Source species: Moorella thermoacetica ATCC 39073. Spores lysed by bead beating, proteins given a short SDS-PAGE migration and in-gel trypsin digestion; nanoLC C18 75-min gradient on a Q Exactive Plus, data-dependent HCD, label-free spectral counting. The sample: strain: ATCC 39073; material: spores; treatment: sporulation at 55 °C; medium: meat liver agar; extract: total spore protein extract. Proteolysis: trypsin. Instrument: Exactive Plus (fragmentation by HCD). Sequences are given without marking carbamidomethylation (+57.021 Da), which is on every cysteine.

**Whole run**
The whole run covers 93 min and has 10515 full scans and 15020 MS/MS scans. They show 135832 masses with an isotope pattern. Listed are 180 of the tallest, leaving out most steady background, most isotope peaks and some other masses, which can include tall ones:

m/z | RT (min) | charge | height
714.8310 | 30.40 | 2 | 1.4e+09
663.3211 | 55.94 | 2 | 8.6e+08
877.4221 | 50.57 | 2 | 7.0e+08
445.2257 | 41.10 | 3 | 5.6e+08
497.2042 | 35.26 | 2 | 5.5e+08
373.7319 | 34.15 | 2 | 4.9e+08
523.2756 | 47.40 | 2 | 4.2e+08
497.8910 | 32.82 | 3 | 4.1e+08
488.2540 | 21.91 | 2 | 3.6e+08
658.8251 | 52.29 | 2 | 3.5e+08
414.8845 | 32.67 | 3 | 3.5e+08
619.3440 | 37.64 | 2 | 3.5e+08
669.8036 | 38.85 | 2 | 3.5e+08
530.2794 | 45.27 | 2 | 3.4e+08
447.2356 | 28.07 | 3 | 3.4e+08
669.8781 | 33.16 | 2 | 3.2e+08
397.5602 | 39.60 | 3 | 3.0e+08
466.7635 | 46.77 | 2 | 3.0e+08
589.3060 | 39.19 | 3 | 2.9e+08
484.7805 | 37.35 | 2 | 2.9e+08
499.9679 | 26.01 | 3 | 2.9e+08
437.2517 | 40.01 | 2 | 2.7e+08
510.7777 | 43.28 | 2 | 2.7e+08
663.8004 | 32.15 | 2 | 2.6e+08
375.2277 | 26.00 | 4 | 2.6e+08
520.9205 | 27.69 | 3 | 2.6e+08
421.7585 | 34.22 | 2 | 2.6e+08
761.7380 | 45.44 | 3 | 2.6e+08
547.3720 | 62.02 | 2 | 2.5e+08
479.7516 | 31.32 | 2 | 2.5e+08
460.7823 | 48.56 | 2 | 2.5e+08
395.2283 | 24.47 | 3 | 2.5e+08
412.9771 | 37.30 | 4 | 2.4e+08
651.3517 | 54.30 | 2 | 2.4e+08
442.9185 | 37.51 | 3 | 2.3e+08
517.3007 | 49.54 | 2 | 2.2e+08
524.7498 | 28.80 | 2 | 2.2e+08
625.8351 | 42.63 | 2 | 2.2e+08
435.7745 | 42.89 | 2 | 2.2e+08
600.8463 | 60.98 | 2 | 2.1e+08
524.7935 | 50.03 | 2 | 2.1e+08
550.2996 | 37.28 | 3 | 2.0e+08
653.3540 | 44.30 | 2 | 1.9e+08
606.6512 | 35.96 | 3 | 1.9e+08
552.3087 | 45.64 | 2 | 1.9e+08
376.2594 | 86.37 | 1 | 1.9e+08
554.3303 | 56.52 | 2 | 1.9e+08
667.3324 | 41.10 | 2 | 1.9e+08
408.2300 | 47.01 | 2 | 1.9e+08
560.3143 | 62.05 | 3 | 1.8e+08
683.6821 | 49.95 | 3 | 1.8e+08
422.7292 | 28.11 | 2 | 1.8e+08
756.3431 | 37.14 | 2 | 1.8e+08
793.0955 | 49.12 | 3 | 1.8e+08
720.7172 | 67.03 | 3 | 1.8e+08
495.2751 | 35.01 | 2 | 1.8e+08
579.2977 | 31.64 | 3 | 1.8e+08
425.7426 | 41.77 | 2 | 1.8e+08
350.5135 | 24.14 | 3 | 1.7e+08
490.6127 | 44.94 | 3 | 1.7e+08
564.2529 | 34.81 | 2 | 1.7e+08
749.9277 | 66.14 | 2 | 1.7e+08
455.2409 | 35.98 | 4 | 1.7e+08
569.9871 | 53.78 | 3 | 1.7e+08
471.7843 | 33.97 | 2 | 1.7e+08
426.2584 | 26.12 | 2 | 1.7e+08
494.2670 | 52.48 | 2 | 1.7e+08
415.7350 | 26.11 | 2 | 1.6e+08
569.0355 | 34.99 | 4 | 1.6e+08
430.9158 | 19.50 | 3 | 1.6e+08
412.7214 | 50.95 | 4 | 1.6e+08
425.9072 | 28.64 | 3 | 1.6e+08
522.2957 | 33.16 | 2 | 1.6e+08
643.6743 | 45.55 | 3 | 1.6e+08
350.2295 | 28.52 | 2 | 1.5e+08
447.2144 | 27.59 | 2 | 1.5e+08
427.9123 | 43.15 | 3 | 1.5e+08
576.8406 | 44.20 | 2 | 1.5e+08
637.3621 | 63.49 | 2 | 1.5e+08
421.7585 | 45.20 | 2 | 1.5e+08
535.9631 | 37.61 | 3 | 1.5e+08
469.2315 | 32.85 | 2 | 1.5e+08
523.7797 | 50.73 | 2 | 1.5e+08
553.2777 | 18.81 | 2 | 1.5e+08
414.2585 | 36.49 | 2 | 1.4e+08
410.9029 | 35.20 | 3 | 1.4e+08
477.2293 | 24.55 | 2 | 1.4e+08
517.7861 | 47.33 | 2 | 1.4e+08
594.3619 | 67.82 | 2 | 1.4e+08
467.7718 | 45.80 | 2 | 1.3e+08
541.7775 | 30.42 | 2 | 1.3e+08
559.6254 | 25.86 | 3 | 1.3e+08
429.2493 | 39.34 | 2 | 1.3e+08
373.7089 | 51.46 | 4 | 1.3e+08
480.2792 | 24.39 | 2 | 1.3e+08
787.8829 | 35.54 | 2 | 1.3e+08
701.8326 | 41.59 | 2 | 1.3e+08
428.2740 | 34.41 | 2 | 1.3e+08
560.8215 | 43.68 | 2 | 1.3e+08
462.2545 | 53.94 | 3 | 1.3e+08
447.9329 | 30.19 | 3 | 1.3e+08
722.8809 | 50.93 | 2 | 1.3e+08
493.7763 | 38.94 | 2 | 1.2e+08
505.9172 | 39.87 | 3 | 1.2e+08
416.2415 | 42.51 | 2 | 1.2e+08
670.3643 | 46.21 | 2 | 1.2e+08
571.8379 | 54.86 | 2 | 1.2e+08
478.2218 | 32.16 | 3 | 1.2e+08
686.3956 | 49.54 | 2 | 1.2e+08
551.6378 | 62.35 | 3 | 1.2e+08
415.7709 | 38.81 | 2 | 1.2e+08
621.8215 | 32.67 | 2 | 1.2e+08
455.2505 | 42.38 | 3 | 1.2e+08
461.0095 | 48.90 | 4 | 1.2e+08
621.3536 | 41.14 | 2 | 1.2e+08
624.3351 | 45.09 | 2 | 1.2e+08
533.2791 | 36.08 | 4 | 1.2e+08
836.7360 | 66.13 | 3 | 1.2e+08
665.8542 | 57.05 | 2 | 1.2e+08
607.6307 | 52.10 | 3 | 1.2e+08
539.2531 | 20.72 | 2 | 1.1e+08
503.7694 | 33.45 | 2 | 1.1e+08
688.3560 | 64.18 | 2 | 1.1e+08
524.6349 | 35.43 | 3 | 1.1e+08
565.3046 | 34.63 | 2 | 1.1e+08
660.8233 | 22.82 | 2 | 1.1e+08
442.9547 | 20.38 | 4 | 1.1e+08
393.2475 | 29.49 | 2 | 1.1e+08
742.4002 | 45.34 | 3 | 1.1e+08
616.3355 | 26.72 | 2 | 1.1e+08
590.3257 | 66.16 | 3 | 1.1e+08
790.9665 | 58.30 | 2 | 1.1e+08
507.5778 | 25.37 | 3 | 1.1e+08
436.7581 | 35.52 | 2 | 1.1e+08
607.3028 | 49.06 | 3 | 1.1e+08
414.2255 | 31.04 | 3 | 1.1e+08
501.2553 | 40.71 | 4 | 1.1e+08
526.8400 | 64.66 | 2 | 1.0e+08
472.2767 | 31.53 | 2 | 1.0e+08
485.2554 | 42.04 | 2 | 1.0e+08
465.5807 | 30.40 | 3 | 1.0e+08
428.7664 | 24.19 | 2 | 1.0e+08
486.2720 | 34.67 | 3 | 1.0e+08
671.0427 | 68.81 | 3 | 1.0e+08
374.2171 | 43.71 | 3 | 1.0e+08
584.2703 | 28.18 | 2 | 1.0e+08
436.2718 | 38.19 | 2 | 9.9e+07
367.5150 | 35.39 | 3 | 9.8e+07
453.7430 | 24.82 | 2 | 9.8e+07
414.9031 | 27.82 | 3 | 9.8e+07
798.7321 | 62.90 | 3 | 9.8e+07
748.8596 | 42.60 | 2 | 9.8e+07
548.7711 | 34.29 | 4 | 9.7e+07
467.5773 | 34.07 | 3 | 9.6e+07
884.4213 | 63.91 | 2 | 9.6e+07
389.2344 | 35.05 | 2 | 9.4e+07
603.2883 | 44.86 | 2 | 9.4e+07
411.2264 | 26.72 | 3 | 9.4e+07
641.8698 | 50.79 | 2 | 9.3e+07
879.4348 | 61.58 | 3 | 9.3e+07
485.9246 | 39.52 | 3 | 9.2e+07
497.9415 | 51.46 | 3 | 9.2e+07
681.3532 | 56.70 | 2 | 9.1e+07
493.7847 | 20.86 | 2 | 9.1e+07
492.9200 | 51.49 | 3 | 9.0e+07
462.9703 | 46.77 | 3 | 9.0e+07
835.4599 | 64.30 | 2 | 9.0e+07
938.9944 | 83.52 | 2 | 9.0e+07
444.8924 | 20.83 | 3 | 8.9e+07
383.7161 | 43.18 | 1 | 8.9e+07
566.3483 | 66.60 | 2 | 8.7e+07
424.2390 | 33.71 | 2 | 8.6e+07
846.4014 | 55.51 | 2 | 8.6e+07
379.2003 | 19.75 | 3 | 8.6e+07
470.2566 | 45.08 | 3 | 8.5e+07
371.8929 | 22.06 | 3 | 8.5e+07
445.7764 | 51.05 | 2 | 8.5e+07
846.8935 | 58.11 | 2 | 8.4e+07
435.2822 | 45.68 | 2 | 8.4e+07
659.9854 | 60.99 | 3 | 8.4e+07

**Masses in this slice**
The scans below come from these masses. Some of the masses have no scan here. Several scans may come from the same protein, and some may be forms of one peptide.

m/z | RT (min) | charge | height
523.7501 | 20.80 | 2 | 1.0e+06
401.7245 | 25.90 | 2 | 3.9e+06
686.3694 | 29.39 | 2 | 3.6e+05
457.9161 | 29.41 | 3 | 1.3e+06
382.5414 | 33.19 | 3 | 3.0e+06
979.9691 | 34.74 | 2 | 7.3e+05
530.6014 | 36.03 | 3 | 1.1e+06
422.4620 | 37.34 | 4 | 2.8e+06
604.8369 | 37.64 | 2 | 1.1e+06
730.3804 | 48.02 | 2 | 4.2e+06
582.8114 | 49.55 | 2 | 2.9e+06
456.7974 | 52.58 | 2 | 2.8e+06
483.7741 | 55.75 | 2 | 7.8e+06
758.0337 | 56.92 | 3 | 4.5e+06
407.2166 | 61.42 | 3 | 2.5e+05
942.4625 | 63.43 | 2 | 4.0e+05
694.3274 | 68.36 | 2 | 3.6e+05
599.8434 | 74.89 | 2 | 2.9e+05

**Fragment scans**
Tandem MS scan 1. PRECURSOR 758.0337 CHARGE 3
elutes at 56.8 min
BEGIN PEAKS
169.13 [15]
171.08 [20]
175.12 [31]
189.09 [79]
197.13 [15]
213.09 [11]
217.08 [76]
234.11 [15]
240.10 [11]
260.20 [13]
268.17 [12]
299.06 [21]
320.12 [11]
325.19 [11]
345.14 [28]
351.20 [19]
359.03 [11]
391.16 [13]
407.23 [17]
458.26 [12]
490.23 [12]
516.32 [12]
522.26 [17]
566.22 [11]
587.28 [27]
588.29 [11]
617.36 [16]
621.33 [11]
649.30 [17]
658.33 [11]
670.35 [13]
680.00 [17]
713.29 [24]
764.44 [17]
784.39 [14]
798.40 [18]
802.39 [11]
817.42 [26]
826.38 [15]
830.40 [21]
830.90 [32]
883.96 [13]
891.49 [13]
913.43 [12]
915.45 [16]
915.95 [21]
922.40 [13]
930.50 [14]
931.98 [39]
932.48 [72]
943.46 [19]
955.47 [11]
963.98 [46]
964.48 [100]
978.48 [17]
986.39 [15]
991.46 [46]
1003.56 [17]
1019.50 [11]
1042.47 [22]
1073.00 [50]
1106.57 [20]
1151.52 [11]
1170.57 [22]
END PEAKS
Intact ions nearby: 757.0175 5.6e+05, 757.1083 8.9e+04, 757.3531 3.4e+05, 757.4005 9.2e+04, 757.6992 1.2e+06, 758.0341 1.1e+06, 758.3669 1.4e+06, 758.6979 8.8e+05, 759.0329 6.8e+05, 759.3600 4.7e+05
Best match: no confident match

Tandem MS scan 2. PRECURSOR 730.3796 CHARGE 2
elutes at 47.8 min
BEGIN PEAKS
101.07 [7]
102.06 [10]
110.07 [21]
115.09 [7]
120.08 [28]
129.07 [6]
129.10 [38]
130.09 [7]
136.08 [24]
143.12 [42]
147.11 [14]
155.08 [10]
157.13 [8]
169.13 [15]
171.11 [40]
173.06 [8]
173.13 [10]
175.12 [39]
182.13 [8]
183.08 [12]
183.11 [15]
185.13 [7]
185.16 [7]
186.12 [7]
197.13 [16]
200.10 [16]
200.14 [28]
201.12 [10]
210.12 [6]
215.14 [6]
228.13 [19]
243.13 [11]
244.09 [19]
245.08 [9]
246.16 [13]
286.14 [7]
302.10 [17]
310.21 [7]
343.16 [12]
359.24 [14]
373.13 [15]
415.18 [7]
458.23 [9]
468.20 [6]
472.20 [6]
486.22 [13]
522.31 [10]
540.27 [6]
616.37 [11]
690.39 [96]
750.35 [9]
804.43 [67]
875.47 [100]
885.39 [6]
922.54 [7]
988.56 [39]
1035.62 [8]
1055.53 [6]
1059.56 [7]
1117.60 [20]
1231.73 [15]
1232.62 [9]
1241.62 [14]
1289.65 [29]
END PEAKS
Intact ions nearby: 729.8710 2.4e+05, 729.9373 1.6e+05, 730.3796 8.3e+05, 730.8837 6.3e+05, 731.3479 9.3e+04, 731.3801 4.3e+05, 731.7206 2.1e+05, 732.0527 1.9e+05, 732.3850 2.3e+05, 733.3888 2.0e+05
Best match: VAGDELANPAYLAR
Probability: 0.99
Protein: Uncharacterized protein (Moth_1190, Q2RJ85)
Peak identities: 101.07 int AG-CO, 102.06 immonium E, 129.07 int AG, 136.08 immonium Y, 143.12 a2, 157.13 int LA-CO, 171.11 b2, 173.06 int GD, 175.12 y1, 185.13 int LA, 200.14 a3, 210.12 b3-H2O, 215.14 int EL-CO, 228.13 b3, 243.13 int EL, 244.09 int AGD, 245.08 int DE, 246.16 y2, 302.10 int GDE, 343.16 b4, 359.24 y3, 373.13 int AGDE, 415.18 int GDEL, 472.20 b5, 522.31 y4, 690.39 y6, 804.43 y7, 875.47 y8, 988.56 y9, 1117.60 y10, 1232.62 y11, 1289.65 y12

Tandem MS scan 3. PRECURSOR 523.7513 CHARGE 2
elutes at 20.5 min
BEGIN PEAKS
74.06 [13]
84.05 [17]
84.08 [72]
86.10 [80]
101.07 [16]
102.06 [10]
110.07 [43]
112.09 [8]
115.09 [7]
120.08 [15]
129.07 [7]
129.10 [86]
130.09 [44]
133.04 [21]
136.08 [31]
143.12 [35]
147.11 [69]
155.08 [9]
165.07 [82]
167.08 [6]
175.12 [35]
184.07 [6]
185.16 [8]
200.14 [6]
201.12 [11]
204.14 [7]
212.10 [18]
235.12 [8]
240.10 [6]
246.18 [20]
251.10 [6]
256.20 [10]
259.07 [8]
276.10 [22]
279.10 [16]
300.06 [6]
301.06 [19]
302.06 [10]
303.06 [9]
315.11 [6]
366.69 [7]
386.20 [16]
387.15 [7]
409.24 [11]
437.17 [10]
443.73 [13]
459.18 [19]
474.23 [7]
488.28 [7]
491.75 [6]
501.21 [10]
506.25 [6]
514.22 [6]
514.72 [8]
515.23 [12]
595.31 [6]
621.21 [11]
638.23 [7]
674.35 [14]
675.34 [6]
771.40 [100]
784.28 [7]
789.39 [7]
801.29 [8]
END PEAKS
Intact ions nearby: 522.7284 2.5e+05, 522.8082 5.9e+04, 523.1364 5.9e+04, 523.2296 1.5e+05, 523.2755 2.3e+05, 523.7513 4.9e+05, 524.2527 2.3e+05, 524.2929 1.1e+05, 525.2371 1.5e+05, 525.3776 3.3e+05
Best match: M(ox)QPGEELAR
Probability: 0.99
Protein: Uncharacterized protein (Moth_2244, Q2RGA8)
Peak identities: 84.05 immonium E-H2O, 86.10 immonium L/I, 101.07 immonium Q, 102.06 immonium E, 112.09 immonium R-NH3, 175.12 y1, 212.10 b2-CH4SO, 259.07 b2-NH3, 276.10 b2, 386.20 y7++, 488.28 y4, 491.75 prec-CH4SO++, 674.35 y6, 771.40 y7

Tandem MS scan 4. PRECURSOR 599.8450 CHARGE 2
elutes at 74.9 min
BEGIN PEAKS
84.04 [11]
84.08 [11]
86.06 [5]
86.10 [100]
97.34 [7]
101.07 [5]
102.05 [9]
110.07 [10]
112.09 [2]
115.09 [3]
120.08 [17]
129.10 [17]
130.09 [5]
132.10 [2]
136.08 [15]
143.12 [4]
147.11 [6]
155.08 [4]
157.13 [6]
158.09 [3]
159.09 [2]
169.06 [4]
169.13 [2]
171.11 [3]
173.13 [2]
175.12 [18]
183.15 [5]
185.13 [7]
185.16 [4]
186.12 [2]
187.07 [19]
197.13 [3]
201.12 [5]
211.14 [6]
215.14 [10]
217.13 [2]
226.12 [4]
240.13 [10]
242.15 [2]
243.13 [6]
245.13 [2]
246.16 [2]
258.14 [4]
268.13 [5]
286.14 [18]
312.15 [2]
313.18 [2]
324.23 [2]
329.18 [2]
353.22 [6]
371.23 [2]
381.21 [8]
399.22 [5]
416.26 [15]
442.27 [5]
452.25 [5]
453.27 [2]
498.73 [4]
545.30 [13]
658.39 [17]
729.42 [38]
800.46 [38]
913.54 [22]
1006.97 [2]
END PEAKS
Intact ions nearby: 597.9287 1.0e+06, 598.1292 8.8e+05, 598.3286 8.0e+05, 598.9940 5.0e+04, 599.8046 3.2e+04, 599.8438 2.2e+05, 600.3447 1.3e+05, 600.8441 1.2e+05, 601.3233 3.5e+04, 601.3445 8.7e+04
Best match: EGVLAALEGLAR
Probability: 0.99
Protein: HTH-type transcriptional regulatory protein TyrR (Moth_1889, Q2RHA0)
Peak identities: 84.04 immonium E-H2O, 86.10 immonium L/I, 102.05 a1, 112.09 immonium R-NH3, 143.12 int GL-CO, 157.13 int LA-CO, 158.09 y1-NH3, 169.06 b2-H2O, 171.11 int GL, 175.12 y1, 185.13 int LA, 187.07 b2, 215.14 int LE-CO, 242.15 int GLA, 243.13 int LE, 246.16 y2, 258.14 a3, 268.13 b3-H2O, 286.14 b3, 371.23 a4, 381.21 b4-H2O, 399.22 b4, 416.26 y4, 452.25 b5-H2O, 545.30 y5, 658.39 y6, 729.42 y7, 800.46 y8, 913.54 y9

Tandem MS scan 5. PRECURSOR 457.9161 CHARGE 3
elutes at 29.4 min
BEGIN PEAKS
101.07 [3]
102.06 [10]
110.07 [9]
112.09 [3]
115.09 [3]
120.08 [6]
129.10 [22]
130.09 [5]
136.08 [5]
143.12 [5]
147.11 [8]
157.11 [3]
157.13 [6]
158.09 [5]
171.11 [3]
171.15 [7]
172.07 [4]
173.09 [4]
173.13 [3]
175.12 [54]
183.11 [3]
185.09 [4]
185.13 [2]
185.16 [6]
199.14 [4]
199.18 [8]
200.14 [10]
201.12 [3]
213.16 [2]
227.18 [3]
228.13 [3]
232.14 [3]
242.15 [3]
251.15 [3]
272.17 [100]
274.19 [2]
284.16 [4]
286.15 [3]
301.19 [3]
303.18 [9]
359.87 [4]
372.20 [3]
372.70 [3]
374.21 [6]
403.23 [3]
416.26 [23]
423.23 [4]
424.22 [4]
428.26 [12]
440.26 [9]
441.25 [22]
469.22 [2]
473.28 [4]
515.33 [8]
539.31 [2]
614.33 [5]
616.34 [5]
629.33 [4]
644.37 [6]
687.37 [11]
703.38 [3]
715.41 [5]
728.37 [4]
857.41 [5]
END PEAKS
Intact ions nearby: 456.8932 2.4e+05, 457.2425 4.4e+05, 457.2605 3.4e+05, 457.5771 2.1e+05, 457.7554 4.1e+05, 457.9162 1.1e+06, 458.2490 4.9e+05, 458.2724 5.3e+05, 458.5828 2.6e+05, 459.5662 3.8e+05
Best match: SQRLENEVLQR
Probability: 0.99
Protein: Uncharacterized protein (Moth_1190, Q2RJ85)
Peak identities: 101.07 immonium Q, 102.06 immonium E, 112.09 immonium R-NH3, 157.11 y1-H2O, 158.09 y1-NH3, 175.12 y1, 286.15 y2-NH3, 303.18 y2, 372.20 b3, 416.26 y3, 515.33 y4, 614.33 b5, 644.37 y5, 728.37 b6, 857.41 b7

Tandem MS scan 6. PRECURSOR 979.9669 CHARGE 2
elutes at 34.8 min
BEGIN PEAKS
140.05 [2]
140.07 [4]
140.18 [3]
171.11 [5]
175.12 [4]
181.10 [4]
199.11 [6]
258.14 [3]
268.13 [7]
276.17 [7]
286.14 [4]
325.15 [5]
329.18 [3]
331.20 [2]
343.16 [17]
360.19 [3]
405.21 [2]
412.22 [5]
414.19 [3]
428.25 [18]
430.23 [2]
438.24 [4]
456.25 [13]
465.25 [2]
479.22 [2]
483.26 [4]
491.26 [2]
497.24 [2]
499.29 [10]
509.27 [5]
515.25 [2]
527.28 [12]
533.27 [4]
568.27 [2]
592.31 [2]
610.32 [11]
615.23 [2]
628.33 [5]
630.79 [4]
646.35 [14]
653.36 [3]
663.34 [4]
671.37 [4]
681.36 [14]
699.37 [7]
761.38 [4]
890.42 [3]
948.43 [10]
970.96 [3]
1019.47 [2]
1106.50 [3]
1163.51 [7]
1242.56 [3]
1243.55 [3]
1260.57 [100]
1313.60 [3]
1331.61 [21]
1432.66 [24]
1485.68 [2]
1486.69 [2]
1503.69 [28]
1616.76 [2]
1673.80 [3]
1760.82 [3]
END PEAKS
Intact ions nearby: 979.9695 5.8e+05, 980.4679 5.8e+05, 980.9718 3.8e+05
Best match: PTSGIATAPGSEEDIQETR
Probability: 0.99
Protein: Uncharacterized protein (Moth_1190, Q2RJ85)
Peak identities: 171.11 a2, 175.12 y1, 181.10 b2-H2O, 199.11 b2, 258.14 a3, 268.13 b3-H2O, 276.17 y2, 286.14 b3, 325.15 b4-H2O, 329.18 int SGIA, 343.16 b4, 405.21 y3, 428.25 a5, 438.24 b5-H2O, 456.25 b5, 499.29 a6, 509.27 b6-H2O, 527.28 b6, 533.27 y4, 610.32 b7-H2O, 615.23 int PGSEED, 628.33 b7, 630.79 y11++, 646.35 y5, 671.37 a8, 681.36 b8-H2O, 699.37 b8, 761.38 y6, 890.42 y7, 970.96 prec-H2O++, 1019.47 y8, 1106.50 y9, 1163.51 y10, 1242.56 y11-H2O, 1243.55 y11-NH3, 1260.57 y11, 1331.61 y12, 1432.66 y13, 1485.68 y14-H2O, 1486.69 y14-H2O 13C, 1503.69 y14, 1616.76 y15, 1673.80 y16, 1760.82 y17

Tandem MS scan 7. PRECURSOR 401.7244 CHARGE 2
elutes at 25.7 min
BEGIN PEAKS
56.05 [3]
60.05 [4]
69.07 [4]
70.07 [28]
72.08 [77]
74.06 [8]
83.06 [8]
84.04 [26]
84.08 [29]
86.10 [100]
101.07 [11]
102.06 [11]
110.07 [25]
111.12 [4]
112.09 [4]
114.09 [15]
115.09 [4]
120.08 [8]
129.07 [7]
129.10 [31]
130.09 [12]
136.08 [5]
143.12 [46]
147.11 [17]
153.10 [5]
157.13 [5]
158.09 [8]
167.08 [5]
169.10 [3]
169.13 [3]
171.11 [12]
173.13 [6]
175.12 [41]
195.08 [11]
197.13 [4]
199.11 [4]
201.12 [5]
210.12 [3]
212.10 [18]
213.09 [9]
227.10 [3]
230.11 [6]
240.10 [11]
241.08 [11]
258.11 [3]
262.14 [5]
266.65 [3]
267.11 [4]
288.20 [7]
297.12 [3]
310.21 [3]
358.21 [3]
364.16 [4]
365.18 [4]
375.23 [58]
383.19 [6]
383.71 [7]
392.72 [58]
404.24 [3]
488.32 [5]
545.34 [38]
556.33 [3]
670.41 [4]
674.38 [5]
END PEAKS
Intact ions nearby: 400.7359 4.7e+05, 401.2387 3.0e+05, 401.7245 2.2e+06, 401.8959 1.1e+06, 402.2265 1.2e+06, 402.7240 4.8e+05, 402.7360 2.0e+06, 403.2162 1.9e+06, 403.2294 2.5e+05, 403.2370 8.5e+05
Best match: QEGISIR
Probability: 0.99
Protein: Uncharacterized protein (Moth_1190, Q2RJ85)
Peak identities: 60.05 immonium S, 84.04 immonium E-H2O, 86.10 immonium L/I, 101.07 a1, 102.06 immonium E, 112.09 immonium R-NH3, 143.12 int GI-CO, 158.09 y1-NH3, 171.11 int GI, 173.13 int IS-CO, 175.12 y1, 201.12 int IS, 230.11 a2, 240.10 b2-H2O, 241.08 b2-NH3, 258.11 b2, 288.20 y2, 297.12 b3-H2O, 358.21 y3-NH3, 375.23 y3, 392.72 prec-H2O++, 488.32 y4, 545.34 y5, 674.38 y6

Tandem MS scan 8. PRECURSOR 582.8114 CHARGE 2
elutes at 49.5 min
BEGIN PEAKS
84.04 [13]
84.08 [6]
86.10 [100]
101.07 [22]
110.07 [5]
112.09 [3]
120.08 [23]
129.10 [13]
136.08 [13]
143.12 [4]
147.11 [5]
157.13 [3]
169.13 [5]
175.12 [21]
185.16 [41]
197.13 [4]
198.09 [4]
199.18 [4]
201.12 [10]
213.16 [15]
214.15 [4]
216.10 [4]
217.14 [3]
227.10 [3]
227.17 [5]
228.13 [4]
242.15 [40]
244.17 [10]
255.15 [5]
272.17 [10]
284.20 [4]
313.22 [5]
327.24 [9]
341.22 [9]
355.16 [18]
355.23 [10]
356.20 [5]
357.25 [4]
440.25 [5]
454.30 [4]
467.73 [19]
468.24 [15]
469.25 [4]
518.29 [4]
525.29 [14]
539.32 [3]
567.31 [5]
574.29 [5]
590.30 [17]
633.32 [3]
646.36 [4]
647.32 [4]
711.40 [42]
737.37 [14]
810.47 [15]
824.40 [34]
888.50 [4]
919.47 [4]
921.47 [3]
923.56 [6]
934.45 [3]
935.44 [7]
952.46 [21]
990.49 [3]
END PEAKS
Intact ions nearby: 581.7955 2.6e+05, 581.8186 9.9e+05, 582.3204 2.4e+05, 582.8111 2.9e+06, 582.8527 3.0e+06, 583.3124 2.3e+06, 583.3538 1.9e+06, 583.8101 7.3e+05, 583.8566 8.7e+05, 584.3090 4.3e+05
Best match: VLQSFGNFPR
Probability: 0.99
Protein: Uncharacterized protein (Moth_1190, Q2RJ85)
Peak identities: 84.04 immonium Q-NH3, 86.10 immonium L/I, 101.07 immonium Q, 112.09 immonium R-NH3, 120.08 immonium F, 175.12 y1, 185.16 a2, 198.09 int QS-H2O, 213.16 b2, 216.10 int QS, 255.15 y2-NH3, 272.17 y2, 313.22 a3, 341.22 b3, 467.73 y8-H2O++, 590.30 y5, 737.37 y6, 824.40 y7, 934.45 y8-H2O, 935.44 y8-NH3, 952.46 y8
Likely interfering peptide: AGIIVPEQLPK (2+, m/z 582.85): 147.11 y1, 242.15 b3, 244.17 y2, 355.23 b4, 357.25 y3, 454.30 b5, 711.40 y6, 810.47 y7, 923.56 y8

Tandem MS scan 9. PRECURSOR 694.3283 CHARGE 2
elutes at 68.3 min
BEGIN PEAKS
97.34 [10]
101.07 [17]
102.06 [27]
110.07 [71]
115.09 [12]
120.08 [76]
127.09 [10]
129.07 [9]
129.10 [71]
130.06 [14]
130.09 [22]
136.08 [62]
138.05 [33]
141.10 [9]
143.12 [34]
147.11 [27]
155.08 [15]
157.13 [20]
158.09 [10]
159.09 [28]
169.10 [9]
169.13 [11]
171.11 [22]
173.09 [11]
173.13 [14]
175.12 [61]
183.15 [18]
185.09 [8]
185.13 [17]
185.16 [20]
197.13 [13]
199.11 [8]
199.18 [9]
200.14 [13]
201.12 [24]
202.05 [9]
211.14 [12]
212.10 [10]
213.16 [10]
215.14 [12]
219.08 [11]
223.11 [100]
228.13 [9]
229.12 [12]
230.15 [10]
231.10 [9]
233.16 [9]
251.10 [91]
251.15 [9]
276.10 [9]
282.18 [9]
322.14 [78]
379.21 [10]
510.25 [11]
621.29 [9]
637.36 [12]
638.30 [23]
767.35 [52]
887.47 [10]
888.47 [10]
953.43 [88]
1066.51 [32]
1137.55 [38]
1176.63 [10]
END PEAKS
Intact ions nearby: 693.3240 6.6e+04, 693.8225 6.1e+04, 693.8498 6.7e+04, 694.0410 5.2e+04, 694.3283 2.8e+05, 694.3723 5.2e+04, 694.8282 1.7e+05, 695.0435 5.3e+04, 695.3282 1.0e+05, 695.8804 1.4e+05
Best match: SYALWEQMGFR
Probability: 0.99
Protein: Uncharacterized protein (Moth_2244, Q2RGA8)
Peak identities: 101.07 immonium Q, 102.06 immonium E, 120.08 immonium F, 136.08 immonium Y, 157.13 int AL-CO, 158.09 y1-NH3, 159.09 immonium W, 175.12 y1, 185.13 int AL, 223.11 a2, 251.10 b2, 322.14 b3, 379.21 y3, 510.25 y4, 621.29 y5-NH3, 638.30 y5, 767.35 y6, 953.43 y7, 1066.51 y8, 1137.55 y9

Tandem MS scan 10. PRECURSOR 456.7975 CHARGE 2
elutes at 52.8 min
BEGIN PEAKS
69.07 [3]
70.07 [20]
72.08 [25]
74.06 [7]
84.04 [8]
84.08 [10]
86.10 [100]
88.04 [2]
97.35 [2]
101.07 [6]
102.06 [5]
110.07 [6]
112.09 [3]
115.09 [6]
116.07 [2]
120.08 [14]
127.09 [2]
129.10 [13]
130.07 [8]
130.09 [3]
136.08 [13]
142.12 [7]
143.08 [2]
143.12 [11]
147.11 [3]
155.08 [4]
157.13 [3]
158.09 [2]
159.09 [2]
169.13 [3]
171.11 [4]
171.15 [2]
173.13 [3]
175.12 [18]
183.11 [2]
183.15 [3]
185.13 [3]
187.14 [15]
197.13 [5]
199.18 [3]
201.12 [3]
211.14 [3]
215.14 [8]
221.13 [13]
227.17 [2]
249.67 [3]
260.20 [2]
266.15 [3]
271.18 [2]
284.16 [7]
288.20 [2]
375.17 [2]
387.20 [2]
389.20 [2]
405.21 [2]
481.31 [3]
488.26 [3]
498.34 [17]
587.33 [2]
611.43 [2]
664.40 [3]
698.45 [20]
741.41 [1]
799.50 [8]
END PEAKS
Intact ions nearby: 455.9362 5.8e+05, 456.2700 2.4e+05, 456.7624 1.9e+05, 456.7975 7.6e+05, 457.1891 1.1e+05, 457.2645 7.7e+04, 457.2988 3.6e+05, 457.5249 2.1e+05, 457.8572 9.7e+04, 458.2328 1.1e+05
Best match: ITSLPILR
Probability: 0.99
Protein: Uncharacterized protein (Moth_2244, Q2RGA8)
Peak identities: 70.07 immonium P, 74.06 immonium T, 86.10 immonium L/I, 112.09 immonium R-NH3, 158.09 y1-NH3, 173.13 int SL-CO, 175.12 y1, 183.11 int SL-H2O, 183.15 int LP-CO, 187.14 a2, 197.13 b2-H2O, 199.18 int IL-CO, 201.12 int SL, 211.14 int LP, 215.14 b2, 227.17 int IL, 249.67 y4++, 271.18 y2-NH3, 284.16 b3-H2O, 288.20 y2, 481.31 y4-NH3, 498.34 y4, 611.43 y5, 698.45 y6, 799.50 y7

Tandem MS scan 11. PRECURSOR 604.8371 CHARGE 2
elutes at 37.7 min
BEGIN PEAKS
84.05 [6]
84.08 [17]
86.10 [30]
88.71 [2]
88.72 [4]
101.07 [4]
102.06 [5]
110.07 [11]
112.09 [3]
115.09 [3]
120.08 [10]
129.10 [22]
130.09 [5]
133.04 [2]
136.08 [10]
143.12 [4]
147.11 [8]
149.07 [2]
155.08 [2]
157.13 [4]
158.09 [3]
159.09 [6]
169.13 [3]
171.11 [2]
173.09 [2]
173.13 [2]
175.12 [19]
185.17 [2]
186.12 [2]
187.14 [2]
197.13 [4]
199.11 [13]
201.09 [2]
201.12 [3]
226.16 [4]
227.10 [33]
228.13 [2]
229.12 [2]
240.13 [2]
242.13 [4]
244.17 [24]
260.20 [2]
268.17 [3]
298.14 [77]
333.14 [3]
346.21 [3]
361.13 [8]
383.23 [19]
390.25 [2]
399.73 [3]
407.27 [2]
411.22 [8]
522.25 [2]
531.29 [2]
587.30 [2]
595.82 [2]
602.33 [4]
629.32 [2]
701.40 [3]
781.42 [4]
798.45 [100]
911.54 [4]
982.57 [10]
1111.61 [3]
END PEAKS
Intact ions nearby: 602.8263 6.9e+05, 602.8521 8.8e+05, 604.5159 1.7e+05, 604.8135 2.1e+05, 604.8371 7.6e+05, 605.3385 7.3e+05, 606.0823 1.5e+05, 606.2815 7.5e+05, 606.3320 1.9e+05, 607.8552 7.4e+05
Best match: PEAIPVAVQER
Probability: 0.99
Protein: Uncharacterized protein (Moth_1190, Q2RJ85)
Peak identities: 84.05 immonium E-H2O, 86.10 immonium L/I, 101.07 immonium Q, 102.06 immonium E, 112.09 immonium R-NH3, 143.12 int VA-CO, 158.09 y1-NH3, 169.13 int PV-CO, 171.11 int VA, 173.09 int EA-CO, 175.12 y1, 197.13 int PV, 199.11 a2, 201.09 int EA, 227.10 b2, 228.13 int VQ, 268.17 int PVA, 298.14 b3, 383.23 a4, 399.73 y7++, 411.22 b4, 531.29 y4, 602.33 y5, 701.40 y6, 781.42 y7-NH3, 798.45 y7, 911.54 y8, 982.57 y9, 1111.61 y10

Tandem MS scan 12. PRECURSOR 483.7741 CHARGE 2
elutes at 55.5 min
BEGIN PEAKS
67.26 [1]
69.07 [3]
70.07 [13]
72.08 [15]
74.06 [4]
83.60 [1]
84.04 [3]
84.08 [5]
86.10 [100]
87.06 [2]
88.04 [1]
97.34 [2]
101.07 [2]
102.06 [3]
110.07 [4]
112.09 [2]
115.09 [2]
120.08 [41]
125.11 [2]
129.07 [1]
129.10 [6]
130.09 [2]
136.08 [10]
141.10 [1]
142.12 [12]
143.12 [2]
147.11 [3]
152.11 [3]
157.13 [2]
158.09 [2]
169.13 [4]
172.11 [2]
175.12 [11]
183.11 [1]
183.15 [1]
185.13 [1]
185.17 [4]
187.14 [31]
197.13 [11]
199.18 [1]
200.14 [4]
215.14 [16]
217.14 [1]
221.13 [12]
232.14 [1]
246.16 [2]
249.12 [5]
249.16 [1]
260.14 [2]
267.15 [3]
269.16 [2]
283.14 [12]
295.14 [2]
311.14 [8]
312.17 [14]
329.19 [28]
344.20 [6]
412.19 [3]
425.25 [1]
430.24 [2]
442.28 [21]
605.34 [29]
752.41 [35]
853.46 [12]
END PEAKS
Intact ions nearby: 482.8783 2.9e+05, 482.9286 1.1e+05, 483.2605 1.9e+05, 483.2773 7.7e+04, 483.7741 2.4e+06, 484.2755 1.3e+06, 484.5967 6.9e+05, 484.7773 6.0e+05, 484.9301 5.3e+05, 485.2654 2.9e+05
Best match: ITFYLPGR
Probability: 0.99
Protein: Uncharacterized protein (Moth_1190, Q2RJ85)
Peak identities: 70.07 immonium P, 74.06 immonium T, 86.10 immonium L/I, 112.09 immonium R-NH3, 120.08 immonium F, 136.08 immonium Y, 158.09 y1-NH3, 175.12 y1, 187.14 a2, 197.13 b2-H2O, 215.14 b2, 221.13 int TF-CO, 232.14 y2, 249.12 int TF, 283.14 int FY-CO, 311.14 int FY, 312.17 y3-NH3, 329.19 y3, 344.20 b3-H2O, 412.19 int TFY, 425.25 y4-NH3, 442.28 y4, 605.34 y5, 752.41 y6, 853.46 y7

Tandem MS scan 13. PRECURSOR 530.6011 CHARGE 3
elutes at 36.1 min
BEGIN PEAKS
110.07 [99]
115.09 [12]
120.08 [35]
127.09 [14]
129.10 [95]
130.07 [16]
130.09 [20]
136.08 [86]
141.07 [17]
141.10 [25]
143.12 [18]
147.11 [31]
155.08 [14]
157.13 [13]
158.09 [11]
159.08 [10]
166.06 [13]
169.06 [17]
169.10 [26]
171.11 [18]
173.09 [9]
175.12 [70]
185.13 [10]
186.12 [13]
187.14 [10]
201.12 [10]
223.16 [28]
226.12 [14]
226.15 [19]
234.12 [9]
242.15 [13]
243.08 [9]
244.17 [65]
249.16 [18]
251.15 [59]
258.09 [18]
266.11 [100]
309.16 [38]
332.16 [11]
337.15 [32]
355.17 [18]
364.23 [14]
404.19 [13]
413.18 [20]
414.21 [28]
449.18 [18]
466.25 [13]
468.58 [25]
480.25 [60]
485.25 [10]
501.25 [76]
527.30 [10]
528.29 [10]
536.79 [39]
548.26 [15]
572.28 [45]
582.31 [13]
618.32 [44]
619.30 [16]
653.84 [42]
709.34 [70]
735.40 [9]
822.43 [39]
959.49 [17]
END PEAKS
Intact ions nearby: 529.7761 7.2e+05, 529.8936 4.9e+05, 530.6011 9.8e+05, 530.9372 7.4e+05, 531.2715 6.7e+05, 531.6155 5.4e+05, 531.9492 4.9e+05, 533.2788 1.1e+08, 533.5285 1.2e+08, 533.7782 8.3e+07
Best match: no reliable match

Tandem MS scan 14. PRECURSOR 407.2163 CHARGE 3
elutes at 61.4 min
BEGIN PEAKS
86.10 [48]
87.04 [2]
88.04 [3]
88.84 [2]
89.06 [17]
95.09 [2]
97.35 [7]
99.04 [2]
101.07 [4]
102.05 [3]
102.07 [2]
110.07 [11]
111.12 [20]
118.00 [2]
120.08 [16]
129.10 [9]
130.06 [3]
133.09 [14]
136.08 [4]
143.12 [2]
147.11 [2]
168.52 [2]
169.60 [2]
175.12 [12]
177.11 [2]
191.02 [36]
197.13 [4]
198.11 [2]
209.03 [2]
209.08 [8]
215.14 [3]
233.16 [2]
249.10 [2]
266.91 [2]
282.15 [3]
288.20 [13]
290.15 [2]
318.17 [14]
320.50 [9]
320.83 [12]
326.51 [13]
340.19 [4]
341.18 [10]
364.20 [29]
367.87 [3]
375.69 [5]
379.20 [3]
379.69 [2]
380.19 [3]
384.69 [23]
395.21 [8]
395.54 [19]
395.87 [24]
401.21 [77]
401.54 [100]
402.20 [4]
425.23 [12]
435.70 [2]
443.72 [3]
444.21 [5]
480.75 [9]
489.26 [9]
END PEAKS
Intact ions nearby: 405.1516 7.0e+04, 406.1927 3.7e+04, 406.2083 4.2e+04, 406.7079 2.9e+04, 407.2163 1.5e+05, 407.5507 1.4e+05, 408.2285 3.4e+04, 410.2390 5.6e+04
Best match: unassigned

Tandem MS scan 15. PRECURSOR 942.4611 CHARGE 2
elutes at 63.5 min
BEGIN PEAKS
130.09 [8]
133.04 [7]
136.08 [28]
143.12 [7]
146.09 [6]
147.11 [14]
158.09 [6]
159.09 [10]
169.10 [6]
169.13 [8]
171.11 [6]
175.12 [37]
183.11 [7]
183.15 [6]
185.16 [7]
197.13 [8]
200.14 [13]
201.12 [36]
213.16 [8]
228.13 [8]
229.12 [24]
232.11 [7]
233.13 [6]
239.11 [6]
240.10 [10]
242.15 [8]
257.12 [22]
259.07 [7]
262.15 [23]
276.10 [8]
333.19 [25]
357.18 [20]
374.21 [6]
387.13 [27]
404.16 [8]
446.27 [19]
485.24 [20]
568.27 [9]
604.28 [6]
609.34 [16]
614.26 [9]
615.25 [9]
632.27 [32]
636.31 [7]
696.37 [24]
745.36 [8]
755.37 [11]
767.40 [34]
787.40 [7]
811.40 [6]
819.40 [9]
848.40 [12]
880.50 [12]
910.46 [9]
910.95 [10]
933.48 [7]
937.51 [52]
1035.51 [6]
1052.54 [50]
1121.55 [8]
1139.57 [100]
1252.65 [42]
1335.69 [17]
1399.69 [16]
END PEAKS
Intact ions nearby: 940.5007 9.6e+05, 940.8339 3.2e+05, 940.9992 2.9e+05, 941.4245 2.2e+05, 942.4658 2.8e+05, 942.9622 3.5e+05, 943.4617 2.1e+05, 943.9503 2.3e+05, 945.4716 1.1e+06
Best match: DIQQM(ox)ISN(deam)GIASYLASR
Probability: 0.99
Protein: Uncharacterized protein (Moth_1190, Q2RJ85)
Peak identities: 136.08 immonium Y, 143.12 int GI-CO, 158.09 y1-NH3, 171.11 int GI, 175.12 y1, 201.12 a2, 229.12 b2, 242.15 int IQ, 257.12 int QQ, 262.15 y2, 276.10 int QM(ox), 333.19 y3, 357.18 b3, 404.16 int QQM(ox), 446.27 y4, 485.24 b4, 568.27 b5-CH4SO, 604.28 a5, 609.34 y5, 614.26 b5-H2O, 632.27 b5, 696.37 y6, 745.36 b6, 755.37 y14-H2O++, 767.40 y7, 819.40 y15-H2O++, 910.46 prec-CH4SO++, 937.51 y9, 1035.51 y10-NH3, 1052.54 y10, 1121.55 y11-H2O, 1139.57 y11, 1252.65 y12, 1335.69 y13-CH4SO, 1399.69 y13

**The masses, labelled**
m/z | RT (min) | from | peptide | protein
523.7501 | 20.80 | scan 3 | M(ox)QPGEELAR | Uncharacterized protein (Q2RGA8)
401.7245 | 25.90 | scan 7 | QEGISIR | Uncharacterized protein (Q2RJ85)
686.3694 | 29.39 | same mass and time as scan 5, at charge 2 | SQRLENEVLQR | Uncharacterized protein (Q2RJ85)
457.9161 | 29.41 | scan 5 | SQRLENEVLQR | Uncharacterized protein (Q2RJ85)
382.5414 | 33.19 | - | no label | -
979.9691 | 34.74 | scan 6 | PTSGIATAPGSEEDIQETR | Uncharacterized protein (Q2RJ85)
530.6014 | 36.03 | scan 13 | no label | -
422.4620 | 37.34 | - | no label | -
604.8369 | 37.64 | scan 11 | PEAIPVAVQER | Uncharacterized protein (Q2RJ85)
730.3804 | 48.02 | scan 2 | VAGDELANPAYLAR | Uncharacterized protein (Q2RJ85)
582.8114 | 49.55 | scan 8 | VLQSFGNFPR | Uncharacterized protein (Q2RJ85)
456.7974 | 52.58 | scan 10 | ITSLPILR | Uncharacterized protein (Q2RGA8)
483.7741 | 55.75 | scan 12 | ITFYLPGR | Uncharacterized protein (Q2RJ85)
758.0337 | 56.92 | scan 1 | no label | -
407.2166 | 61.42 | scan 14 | no label | -
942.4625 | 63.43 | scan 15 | DIQQM(ox)ISN(deam)GIASYLASR | Uncharacterized protein (Q2RJ85)
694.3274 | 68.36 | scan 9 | SYALWEQMGFR | Uncharacterized protein (Q2RGA8)
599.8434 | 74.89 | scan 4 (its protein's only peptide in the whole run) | EGVLAALEGLAR | HTH-type transcriptional regulatory protein TyrR (Q2RHA0) (rests on one peptide)

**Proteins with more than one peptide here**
- Scans 2, 5, 6, 7, 8, 11, 12 and 15: 8 peptides of Uncharacterized protein (Moth_1190, Q2RJ85). These scans cover residues 3-13, 78-104, 158-168, 207-225, 259-266, 287-293 and 295-308 of its 320 residues.
- Scans 3, 9 and 10: 3 peptides of Uncharacterized protein (Moth_2244, Q2RGA8). These scans cover residues 18-28 and 130-146 of its 276 residues.